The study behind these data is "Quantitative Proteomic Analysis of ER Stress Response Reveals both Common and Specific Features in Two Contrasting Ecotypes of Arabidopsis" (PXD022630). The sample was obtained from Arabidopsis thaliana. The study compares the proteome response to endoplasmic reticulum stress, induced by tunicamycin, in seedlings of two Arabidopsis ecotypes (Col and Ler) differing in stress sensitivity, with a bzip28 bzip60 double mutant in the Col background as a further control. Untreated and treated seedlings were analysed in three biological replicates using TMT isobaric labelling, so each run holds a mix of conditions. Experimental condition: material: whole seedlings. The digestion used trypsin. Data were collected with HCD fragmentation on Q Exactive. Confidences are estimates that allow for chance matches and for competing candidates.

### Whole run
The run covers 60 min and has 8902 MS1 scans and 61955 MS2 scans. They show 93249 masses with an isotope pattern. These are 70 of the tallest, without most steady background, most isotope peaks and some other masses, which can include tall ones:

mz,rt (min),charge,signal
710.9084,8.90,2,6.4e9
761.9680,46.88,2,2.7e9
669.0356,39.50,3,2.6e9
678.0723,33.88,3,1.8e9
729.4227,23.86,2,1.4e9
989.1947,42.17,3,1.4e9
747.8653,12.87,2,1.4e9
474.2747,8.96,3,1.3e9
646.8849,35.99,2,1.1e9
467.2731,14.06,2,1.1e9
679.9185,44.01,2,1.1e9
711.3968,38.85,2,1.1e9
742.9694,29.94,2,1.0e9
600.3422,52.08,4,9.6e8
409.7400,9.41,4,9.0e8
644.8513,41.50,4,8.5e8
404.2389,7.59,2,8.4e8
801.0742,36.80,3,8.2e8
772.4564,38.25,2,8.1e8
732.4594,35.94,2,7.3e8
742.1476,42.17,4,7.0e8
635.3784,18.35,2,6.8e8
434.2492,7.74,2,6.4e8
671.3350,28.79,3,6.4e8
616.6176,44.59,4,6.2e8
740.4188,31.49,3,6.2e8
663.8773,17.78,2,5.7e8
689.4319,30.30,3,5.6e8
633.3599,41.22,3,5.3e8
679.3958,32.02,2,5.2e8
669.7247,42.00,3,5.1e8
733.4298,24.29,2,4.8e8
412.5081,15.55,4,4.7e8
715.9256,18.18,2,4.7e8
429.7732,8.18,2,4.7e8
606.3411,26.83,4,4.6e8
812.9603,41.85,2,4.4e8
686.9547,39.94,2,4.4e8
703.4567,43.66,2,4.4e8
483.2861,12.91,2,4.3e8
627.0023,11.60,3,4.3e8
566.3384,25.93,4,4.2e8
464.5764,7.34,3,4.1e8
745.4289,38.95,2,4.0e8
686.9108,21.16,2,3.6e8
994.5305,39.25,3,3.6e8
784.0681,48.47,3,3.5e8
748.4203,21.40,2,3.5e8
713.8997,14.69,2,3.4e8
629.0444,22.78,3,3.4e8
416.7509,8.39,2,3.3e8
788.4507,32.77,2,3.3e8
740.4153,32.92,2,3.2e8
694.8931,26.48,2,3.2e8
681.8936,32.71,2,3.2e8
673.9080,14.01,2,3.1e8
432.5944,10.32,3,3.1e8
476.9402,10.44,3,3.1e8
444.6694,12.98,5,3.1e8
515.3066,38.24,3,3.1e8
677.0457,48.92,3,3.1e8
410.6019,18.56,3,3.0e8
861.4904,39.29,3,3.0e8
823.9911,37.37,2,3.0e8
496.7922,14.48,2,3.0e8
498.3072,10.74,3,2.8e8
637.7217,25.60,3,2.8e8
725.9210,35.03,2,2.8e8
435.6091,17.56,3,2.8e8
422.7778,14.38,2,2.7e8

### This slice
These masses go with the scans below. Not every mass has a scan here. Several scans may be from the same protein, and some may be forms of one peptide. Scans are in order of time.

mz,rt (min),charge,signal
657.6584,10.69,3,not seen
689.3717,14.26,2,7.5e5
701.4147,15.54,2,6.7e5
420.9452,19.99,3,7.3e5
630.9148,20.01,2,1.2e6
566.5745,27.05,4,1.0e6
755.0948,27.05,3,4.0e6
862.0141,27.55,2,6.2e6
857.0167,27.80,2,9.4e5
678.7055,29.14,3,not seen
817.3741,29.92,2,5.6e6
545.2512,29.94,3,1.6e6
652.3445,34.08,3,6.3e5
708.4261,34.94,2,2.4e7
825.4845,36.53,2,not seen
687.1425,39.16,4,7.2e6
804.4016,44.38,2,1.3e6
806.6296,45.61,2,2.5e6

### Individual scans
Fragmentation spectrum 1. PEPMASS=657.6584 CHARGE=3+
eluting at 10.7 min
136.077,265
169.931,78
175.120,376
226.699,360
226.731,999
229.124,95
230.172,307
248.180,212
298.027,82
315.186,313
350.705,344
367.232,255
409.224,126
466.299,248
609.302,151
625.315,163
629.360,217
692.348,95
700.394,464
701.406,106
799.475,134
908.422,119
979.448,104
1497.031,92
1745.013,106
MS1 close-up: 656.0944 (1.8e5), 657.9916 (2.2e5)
Peptide: (+229.16)-HVYAVEASEM(+15.99)AEYAR - almost certain
Source protein: Probable histone-arginine methyltransferase 1.3 (PRMT13, Q84W92) (or a close relative)
Ion assignments: y1 at 175.120 | y3 at 409.224 | y5 at 609.302 | b1 at 367.232 | b2 at 466.299 | b3 at 629.360 | b3++ at 315.186 | b4 at 700.394 | b4++ at 350.705 | b5 at 799.475 | y6-CH4SO at 692.348 | y8-CH4SO at 908.422 | y9-CH4SO at 979.448 | internal VE at 229.124 | immonium Y at 136.077 | cleaved tag at 230.172 | b4 M+1 at 701.406

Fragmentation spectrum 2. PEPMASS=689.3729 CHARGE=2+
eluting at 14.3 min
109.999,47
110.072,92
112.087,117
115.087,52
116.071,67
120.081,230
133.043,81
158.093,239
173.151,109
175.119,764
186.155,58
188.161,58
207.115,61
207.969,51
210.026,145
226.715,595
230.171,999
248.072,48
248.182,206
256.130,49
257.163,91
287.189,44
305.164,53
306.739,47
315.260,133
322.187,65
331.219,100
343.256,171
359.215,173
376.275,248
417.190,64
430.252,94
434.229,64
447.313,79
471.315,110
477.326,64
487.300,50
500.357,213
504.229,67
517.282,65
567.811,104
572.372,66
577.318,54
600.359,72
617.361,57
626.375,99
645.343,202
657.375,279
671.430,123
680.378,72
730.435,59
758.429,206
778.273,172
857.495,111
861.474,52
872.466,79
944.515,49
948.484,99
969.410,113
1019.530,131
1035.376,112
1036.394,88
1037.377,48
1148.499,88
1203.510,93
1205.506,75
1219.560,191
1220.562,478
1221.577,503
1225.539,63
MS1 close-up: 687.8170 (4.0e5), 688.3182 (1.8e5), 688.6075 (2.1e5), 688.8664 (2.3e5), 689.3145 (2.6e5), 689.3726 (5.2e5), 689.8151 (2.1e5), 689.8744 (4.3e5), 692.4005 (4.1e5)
Peptide: (+229.16)-EASQLVSC(+57.02)VR - highly likely
Source protein: Adenylylsulfatase HINT3 (HINT3, F4K1R2)
Ion assignments: y1 at 175.119 | y3 at 434.229 | y7 at 861.474 | y8 at 948.484 | y9 at 1019.530 | b1 at 359.215 | b2 at 430.252 | b3 at 517.282 | b4 at 645.343 | b5 at 758.429 | b6 at 857.495 | b7 at 944.515 | y1-NH3 at 158.093 | y2-NH3 at 257.163 | y3-NH3 at 417.190 | y4-NH3 at 504.229 | a1 at 331.219 | a5 at 730.435 | parent-H2O++ at 680.378 | immonium R-NH3 at 112.087 | immonium C(cam) at 133.043 | cleaved tag at 230.171

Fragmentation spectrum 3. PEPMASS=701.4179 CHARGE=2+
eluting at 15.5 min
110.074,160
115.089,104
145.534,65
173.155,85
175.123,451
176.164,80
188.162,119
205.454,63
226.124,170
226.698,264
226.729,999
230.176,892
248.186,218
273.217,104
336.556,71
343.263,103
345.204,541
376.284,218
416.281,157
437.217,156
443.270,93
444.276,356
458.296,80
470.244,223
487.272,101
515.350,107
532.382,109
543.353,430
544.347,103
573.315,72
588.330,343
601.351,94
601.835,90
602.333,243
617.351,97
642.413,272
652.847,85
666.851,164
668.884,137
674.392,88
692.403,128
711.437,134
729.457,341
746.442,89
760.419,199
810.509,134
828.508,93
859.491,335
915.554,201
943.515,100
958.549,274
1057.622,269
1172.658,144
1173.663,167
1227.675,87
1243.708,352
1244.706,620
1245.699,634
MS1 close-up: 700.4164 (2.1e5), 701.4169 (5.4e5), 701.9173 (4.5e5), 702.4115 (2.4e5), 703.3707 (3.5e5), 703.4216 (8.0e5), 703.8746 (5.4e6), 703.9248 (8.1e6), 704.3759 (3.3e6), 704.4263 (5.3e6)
Peptide: (+229.16)-DVVVSVSPQSR - highly likely
Source protein: Protein NAR1 (NAR1, Q94CL6)
Ion assignments: y1 at 175.123 | y4 at 487.272 | y7 at 760.419 | y8 at 859.491 | y9 at 958.549 | y10 at 1057.622 | b1 at 345.204 | b2 at 444.276 | b3 at 543.353 | b4 at 642.413 | b5 at 729.457 | b6 at 828.508 | b7 at 915.554 | b10 at 1227.675 | y4-NH3 at 470.244 | b5-H2O at 711.437 | b6-H2O at 810.509 | a2 at 416.281 | a3 at 515.350 | parent-H2O++ at 692.403 | cleaved tag at 230.176 | b3 M+1 at 544.347

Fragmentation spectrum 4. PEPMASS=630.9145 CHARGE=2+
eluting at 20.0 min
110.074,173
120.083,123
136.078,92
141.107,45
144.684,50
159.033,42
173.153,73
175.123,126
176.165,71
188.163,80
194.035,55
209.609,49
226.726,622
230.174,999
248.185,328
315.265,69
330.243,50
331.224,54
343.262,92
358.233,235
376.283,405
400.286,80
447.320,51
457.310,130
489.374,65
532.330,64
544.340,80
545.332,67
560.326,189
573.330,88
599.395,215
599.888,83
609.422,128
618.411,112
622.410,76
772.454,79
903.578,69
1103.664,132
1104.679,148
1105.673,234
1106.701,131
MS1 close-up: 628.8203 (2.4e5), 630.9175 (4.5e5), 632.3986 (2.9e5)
Peptide: (+229.16)-QVSVELK(+229.16) - highly likely
Source protein: F13K23.5 protein (F13K23.5, Q9LPW9)
Ion assignments: y1 at 376.283 | y2 at 489.374 | y3 at 618.411 | y6 at 903.578 | b1 at 358.233 | b2 at 457.310 | b3 at 544.340 | b5 at 772.454 | a1 at 330.243 | parent-NH3++ at 622.410 | cleaved tag at 230.174

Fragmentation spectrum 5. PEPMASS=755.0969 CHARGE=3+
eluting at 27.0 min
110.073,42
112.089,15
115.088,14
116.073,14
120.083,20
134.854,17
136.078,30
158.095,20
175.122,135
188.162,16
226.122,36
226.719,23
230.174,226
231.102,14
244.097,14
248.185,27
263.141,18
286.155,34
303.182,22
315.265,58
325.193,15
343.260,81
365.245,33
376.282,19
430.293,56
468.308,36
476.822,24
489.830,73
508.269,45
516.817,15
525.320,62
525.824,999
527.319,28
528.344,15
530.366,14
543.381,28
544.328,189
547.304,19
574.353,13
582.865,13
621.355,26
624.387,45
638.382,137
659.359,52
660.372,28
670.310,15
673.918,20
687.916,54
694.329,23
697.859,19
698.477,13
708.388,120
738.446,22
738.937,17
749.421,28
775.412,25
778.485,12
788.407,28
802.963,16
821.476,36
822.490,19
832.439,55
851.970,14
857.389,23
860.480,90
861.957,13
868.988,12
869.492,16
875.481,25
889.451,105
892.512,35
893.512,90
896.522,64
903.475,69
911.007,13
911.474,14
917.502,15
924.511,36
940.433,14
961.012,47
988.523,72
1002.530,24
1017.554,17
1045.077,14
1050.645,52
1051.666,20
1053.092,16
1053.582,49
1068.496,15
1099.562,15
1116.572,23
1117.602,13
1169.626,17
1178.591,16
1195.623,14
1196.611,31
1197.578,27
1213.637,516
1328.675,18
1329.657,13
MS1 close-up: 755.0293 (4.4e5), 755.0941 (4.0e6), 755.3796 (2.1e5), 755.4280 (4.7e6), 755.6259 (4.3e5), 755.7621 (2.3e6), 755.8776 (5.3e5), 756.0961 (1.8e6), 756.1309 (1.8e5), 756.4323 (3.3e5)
Peptide: (+229.16)-ARLSIYDPQVTEDQIQR picked at isotope +2 - highly likely
Source protein: UDP-glucose 6-dehydrogenase 2 (UGD2, Q9LIA8)
Ion assignments: y1 at 175.122 | y2 at 303.182 | y4 at 544.328 | y5 at 659.359 | y6 at 788.407 | y7 at 889.451 | y8 at 988.523 | y9 at 1116.572 | y10 at 1213.637 | y11 at 1328.675 | y1-NH3 at 158.095 | y2-NH3 at 286.155 | y9-NH3 at 1099.562 | y10-H2O at 1195.623 | y10-NH3 at 1196.611 | internal PQV at 325.193 | internal PQVTED at 670.310 | immonium R-NH3 at 112.089 | immonium Y at 136.078 | cleaved tag at 230.174 | y5 M+1 at 660.372 | y11 M+1 at 1329.657

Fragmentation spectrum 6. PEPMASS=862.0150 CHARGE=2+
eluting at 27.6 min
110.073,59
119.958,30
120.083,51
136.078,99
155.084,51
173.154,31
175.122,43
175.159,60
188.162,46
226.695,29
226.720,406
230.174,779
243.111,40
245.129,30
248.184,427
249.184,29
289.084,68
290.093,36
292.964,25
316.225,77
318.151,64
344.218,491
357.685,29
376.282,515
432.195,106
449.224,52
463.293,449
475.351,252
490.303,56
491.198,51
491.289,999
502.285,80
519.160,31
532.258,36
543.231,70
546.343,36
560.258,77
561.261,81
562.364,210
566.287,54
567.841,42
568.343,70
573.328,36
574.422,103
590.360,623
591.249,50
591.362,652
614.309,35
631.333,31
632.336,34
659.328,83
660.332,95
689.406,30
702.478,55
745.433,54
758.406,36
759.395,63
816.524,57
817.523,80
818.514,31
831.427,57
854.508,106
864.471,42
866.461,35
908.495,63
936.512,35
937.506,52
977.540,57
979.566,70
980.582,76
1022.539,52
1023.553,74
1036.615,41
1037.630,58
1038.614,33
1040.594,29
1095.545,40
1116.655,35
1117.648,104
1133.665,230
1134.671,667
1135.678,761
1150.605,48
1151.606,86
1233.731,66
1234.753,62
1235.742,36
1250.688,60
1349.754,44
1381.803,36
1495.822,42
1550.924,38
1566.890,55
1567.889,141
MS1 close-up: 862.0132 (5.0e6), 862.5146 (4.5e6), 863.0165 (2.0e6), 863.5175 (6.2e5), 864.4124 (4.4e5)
Peptide: (+229.16)-NFVPGYNQVVK(+229.16) - almost certain
Source protein: Formate dehydrogenase, chloroplastic/mitochondrial (FDH1, Q9S7E4)
Ion assignments: y1 at 376.282 | y2 at 475.351 | y3 at 574.422 | y4 at 702.478 | y5 at 816.524 | y6++ at 490.303 | y7 at 1036.615 | y8 at 1133.665 | b1 at 344.218 | b2 at 491.289 | b3 at 590.360 | b3-NH3 at 573.328 | a1 at 316.225 | a2 at 463.293 | a3 at 562.364 | internal PGY at 318.151 | internal PGYN at 432.195 | internal PGYNQ at 560.258 | internal PGYNQV at 659.328 | immonium F at 120.083 | immonium Y at 136.078 | cleaved tag at 230.174

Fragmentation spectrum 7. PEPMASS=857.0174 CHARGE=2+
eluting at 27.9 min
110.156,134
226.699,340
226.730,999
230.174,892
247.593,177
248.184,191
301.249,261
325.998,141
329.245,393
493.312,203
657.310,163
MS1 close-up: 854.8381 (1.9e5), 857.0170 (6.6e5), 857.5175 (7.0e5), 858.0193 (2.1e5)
Peptide: none found

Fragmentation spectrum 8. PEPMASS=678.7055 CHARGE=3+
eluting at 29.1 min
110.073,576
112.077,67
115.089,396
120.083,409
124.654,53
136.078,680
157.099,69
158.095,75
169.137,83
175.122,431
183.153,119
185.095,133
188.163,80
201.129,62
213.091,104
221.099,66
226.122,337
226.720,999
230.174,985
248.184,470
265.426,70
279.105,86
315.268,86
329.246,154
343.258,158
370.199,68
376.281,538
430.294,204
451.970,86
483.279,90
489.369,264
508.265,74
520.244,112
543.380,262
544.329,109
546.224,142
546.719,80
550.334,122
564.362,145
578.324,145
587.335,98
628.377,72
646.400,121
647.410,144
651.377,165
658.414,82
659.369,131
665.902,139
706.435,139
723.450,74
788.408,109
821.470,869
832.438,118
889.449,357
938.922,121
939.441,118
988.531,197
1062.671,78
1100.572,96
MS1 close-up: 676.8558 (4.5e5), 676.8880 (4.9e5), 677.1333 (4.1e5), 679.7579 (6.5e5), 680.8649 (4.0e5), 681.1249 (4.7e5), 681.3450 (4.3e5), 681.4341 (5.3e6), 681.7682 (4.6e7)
Peptide: (+229.16)-LSIYDPQVTEDQIQR - almost certain
Source protein: UDP-glucose 6-dehydrogenase 2 (UGD2, Q9LIA8)
Ion assignments: y1 at 175.122 | y4 at 544.329 | y5 at 659.369 | y6 at 788.408 | y7 at 889.449 | y8 at 988.531 | b1 at 343.258 | b2 at 430.294 | b3 at 543.380 | b4 at 706.435 | b5 at 821.470 | y1-NH3 at 158.095 | a1 at 315.268 | immonium Y at 136.078 | cleaved tag at 230.174

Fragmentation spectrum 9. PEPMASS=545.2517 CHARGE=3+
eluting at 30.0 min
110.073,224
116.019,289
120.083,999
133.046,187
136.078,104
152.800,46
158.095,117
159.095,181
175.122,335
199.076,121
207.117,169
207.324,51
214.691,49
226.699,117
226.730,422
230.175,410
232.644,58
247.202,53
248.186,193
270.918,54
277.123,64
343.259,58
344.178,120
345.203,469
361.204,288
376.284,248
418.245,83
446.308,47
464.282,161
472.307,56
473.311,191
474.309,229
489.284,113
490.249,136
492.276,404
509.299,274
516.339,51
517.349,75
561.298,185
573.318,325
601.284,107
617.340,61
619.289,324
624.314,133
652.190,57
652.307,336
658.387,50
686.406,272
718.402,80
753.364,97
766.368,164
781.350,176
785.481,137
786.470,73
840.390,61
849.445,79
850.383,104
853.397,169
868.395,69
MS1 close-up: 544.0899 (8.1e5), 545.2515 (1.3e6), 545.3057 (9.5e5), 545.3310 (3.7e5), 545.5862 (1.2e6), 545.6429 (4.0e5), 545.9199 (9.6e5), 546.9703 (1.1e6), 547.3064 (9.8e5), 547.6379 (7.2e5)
Peptide: (+229.16)-DFC(+57.02)ESFEEWR - almost certain
Source protein: Probable histone-arginine methyltransferase 1.3 (PRMT13, Q84W92)
Ion assignments: y1 at 175.122 | y2 at 361.204 | y3 at 490.249 | y4 at 619.289 | y5 at 766.368 | y6 at 853.397 | b1 at 345.203 | b2 at 492.276 | b3 at 652.307 | b4 at 781.350 | b5 at 868.395 | y1-NH3 at 158.095 | y2-NH3 at 344.178 | y4-H2O at 601.284 | b5-H2O at 850.383 | a2 at 464.282 | a3 at 624.314 | a4 at 753.364 | a5 at 840.390 | internal FE at 277.123 | immonium F at 120.083 | immonium C(cam) at 133.046 | immonium W at 159.095 | cleaved tag at 230.175
Probably co-isolated: (+229.16)-DIDLVMTQAGVSR, 3+, precursor 545.31. Ions: y4 at 418.245 | y5 at 489.284 | b3 at 573.318 | y6 at 617.340 | b4 at 686.406 | y7 at 718.402 | b5 at 785.481 | y8 at 849.445

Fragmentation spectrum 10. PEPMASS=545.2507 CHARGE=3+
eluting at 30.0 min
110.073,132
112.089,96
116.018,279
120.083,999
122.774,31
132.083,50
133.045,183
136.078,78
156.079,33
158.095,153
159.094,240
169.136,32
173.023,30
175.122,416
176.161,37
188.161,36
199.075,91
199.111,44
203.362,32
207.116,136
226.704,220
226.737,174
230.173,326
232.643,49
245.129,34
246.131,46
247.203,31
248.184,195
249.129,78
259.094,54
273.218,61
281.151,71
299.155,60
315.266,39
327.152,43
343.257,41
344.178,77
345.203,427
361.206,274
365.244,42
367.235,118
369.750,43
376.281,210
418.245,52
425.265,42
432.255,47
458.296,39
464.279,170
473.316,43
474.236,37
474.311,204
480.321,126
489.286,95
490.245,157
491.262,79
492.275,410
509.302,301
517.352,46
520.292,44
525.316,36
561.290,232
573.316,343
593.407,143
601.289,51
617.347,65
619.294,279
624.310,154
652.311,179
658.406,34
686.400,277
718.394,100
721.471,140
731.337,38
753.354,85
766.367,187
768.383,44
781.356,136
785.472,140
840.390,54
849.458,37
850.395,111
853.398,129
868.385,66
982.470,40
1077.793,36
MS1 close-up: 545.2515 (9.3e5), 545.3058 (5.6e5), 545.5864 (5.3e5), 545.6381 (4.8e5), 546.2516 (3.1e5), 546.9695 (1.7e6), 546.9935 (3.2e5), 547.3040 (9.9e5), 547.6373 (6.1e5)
Same precursor as scan 9 and at about the same time. Shared peaks include scan 9's b4, b5, y1, y2, y3, y4, y5 and y6.
Peptide: (+229.16)-DFC(+57.02)ESFEEWR - almost certain
Source protein: Probable histone-arginine methyltransferase 1.3 (PRMT13, Q84W92)
Ion assignments: y1 at 175.122 | y2 at 361.206 | y3 at 490.245 | y4 at 619.294 | y5 at 766.367 | y6 at 853.398 | b1 at 345.203 | b2 at 492.275 | b3 at 652.311 | b4 at 781.356 | b5 at 868.385 | y1-NH3 at 158.095 | y2-NH3 at 344.178 | y4-H2O at 601.289 | a2 at 464.279 | a3 at 624.310 | a4 at 753.354 | a5 at 840.390 | internal EE at 259.094 | immonium R-NH3 at 112.089 | immonium F at 120.083 | immonium C(cam) at 133.045 | immonium W at 159.094 | cleaved tag at 230.173
Probably co-isolated: (+229.16)-DIDLVMTQAGVSR, 3+, precursor 545.31. Ions: y4 at 418.245 | b2 at 458.296 | y5 at 489.286 | b3 at 573.316 | y6 at 617.347 | b4 at 686.400 | y7 at 718.394 | b5 at 785.472

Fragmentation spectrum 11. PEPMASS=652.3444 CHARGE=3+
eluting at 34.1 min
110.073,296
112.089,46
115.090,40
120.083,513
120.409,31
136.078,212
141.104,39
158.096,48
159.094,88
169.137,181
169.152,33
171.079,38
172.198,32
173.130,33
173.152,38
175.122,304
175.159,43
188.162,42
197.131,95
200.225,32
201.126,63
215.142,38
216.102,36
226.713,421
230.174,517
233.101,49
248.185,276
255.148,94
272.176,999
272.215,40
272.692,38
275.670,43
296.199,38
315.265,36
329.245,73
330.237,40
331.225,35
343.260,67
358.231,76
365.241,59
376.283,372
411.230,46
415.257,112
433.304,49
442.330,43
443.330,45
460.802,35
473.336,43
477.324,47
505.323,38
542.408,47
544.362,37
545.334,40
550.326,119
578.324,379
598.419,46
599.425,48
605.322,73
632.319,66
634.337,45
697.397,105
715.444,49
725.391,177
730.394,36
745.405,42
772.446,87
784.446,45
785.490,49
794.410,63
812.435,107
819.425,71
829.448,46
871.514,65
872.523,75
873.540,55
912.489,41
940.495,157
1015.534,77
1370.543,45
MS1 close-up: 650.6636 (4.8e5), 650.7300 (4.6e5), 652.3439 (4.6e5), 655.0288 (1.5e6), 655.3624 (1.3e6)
Peptide: (+229.16)-QGYFSQPVVDAFDPR - almost certain
Source protein: Probable histone-arginine methyltransferase 1.3 (PRMT13, Q84W92) (or a close relative)
Ion assignments: y1 at 175.122 | y2 at 272.176 | y5 at 605.322 | y7 at 819.425 | y9 at 1015.534 | b1 at 358.231 | b2 at 415.257 | b3 at 578.324 | b4 at 725.391 | b5 at 812.435 | b6 at 940.495 | y1-NH3 at 158.096 | y2-NH3 at 255.148 | b5-H2O at 794.410 | a1 at 330.237 | a3 at 550.326 | a4 at 697.397 | a6 at 912.489 | internal PV-CO at 169.137 | internal PV at 197.131 | internal SQ at 216.102 | internal PVV at 296.199 | internal PVVD at 411.230 | immonium R-NH3 at 112.089 | immonium F at 120.083 | immonium Y at 136.078 | cleaved tag at 230.174

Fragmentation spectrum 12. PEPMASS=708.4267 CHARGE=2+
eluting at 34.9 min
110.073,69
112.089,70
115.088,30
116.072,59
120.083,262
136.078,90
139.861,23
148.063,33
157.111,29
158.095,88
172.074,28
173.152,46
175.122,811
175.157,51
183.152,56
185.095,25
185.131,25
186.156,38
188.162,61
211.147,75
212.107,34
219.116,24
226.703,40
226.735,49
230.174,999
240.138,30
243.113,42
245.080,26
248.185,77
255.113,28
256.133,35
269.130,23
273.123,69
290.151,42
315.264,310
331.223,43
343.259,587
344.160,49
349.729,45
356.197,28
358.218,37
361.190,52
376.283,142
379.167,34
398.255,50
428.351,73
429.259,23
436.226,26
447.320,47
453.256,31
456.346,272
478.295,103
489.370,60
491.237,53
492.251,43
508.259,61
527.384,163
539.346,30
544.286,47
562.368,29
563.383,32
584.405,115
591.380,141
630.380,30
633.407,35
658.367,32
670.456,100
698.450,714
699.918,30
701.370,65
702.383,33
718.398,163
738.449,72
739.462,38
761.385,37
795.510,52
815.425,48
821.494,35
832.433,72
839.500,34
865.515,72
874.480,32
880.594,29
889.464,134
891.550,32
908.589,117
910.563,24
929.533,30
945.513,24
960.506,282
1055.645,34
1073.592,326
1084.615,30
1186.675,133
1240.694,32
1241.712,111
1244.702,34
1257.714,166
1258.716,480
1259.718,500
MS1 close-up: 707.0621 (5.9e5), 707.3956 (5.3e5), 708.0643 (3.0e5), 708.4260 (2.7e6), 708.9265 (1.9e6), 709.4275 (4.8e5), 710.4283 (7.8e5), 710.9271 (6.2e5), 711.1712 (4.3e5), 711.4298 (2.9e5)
Peptide: (+229.16)-LIAGNPLFADR - almost certain
Source protein: Probable histone-arginine methyltransferase 1.3 (PRMT13, Q84W92)
Ion assignments: y1 at 175.122 | y2 at 290.151 | y3 at 361.190 | y4 at 508.259 | y6 at 718.398 | y8 at 889.464 | y9 at 960.506 | y10 at 1073.592 | b1 at 343.259 | b2 at 456.346 | b3 at 527.384 | b4 at 584.405 | b5 at 698.450 | b6 at 795.510 | b7 at 908.589 | y1-H2O at 157.111 | y1-NH3 at 158.095 | y2-NH3 at 273.123 | y3-NH3 at 344.160 | y4-NH3 at 491.237 | y6-NH3 at 701.370 | y7-NH3 at 815.425 | y8-H2O++ at 436.226 | a1 at 315.264 | a2 at 428.351 | a5 at 670.456 | a7 at 880.594 | parent-NH3++ at 699.918 | internal GN at 172.074 | internal PL-CO at 183.152 | internal IA at 185.131 | internal PL at 211.147 | internal NP at 212.107 | internal FA at 219.116 | internal AGN at 243.113 | internal GNP at 269.130 | internal IAGN at 356.197 | internal PLF at 358.218 | internal PLFA at 429.259 | internal PLFAD at 544.286 | immonium R-NH3 at 112.089 | immonium F at 120.083 | cleaved tag at 230.174 | y6-NH3 M+1 at 702.383

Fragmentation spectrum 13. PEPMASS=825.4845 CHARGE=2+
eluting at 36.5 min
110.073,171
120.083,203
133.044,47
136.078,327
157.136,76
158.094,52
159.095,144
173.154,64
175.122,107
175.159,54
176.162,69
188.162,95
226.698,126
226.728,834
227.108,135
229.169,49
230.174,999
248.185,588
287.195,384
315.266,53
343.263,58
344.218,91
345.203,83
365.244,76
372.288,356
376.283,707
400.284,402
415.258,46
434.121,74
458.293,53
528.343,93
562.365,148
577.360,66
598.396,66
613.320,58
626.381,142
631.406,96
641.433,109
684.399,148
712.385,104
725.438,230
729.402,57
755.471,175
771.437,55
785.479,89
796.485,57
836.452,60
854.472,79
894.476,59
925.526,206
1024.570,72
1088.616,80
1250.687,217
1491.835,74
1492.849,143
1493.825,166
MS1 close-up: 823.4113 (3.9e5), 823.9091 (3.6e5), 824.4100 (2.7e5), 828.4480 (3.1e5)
Peptide: (+229.16)-GLPEVAEYWK(+229.16) - almost certain
Source protein: UDP-glucose 6-dehydrogenase 2 (UGD2, Q9LIA8) (or a close relative)
Ion assignments: y1 at 376.283 | y2 at 562.365 | y4 at 854.472 | y6 at 1024.570 | y8 at 1250.687 | b1 at 287.195 | b2 at 400.284 | b4 at 626.381 | b5 at 725.438 | b6 at 796.485 | b7 at 925.526 | b8 at 1088.616 | y4-H2O at 836.452 | a2 at 372.288 | immonium Y at 136.078 | immonium W at 159.095 | cleaved tag at 230.174

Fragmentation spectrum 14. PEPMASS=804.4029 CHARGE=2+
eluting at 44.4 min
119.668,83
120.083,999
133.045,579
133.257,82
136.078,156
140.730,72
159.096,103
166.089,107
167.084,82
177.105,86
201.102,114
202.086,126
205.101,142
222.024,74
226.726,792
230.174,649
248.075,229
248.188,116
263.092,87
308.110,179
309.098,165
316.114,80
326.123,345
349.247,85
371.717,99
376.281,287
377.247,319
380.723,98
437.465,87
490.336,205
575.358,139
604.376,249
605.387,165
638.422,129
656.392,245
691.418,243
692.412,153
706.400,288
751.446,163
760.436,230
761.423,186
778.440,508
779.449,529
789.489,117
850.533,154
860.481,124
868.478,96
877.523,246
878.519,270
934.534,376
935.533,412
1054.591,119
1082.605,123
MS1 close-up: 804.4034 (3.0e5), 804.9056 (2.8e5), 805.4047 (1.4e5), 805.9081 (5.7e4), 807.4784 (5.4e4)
Peptide: (+229.16)-FLNSSVGFGGSC(+57.02)F - almost certain
Source protein: UDP-glucose 6-dehydrogenase 2 (UGD2, Q9LIA8) (or a close relative)
Ion assignments: y1 at 166.089 | y2 at 326.123 | b1 at 377.247 | b2 at 490.336 | b3 at 604.376 | b4 at 691.418 | b5 at 778.440 | b6 at 877.523 | b7 at 934.534 | y2-H2O at 308.110 | b5-H2O at 760.436 | b5-NH3 at 761.423 | b6-NH3 at 860.481 | a1 at 349.247 | internal GGS at 202.086 | immonium F at 120.083 | immonium C(cam) at 133.045 | cleaved tag at 230.174 | b3 M+1 at 605.387 | b4 M+1 at 692.412 | b6 M+1 at 878.519 | b7 M+1 at 935.533

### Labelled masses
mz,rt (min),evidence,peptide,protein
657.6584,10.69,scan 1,(+229.16)-HVYAVEASEM(+15.99)AEYAR,PRMT13 (or a close relative)
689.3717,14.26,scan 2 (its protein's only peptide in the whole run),(+229.16)-EASQLVSC(+57.02)VR,HINT3 (rests on one peptide)
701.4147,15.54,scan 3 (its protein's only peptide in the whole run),(+229.16)-DVVVSVSPQSR,NAR1 (rests on one peptide)
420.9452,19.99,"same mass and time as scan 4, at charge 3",(+229.16)-QVSVELK(+229.16),F13K23.5
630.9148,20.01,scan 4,(+229.16)-QVSVELK(+229.16),F13K23.5
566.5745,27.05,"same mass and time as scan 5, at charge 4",(+229.16)-ARLSIYDPQVTEDQIQR picked at isotope +2,UGD2
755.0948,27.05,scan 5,(+229.16)-ARLSIYDPQVTEDQIQR picked at isotope +2,UGD2
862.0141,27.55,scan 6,(+229.16)-NFVPGYNQVVK(+229.16),FDH1
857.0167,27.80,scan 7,not assigned,-
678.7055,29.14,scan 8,(+229.16)-LSIYDPQVTEDQIQR,UGD2
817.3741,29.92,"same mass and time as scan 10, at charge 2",(+229.16)-DFC(+57.02)ESFEEWR,PRMT13
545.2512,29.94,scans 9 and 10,(+229.16)-DFC(+57.02)ESFEEWR,PRMT13
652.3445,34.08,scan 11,(+229.16)-QGYFSQPVVDAFDPR,PRMT13 (or a close relative)
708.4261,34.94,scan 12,(+229.16)-LIAGNPLFADR,PRMT13
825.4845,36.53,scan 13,(+229.16)-GLPEVAEYWK(+229.16),UGD2 (or a close relative)
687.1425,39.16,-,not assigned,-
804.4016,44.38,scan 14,(+229.16)-FLNSSVGFGGSC(+57.02)F,UGD2 (or a close relative)
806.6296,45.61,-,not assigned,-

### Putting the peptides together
- Scans 1, 9, 10, 11 and 12: 4 peptides of Probable histone-arginine methyltransferase 1.3 (PRMT13, Q84W92). These scans cover residues 105-114, 208-222, 224-234 and 333-347 of its 535 residues. 2 of the peptides could also come from a close relative.
- Scans 5, 8, 13 and 14: 4 peptides of UDP-glucose 6-dehydrogenase 2 (UGD2, Q9LIA8). These scans cover residues 261-273, 288-297 and 358-374 of its 480 residues. 2 of the peptides could also come from a close relative.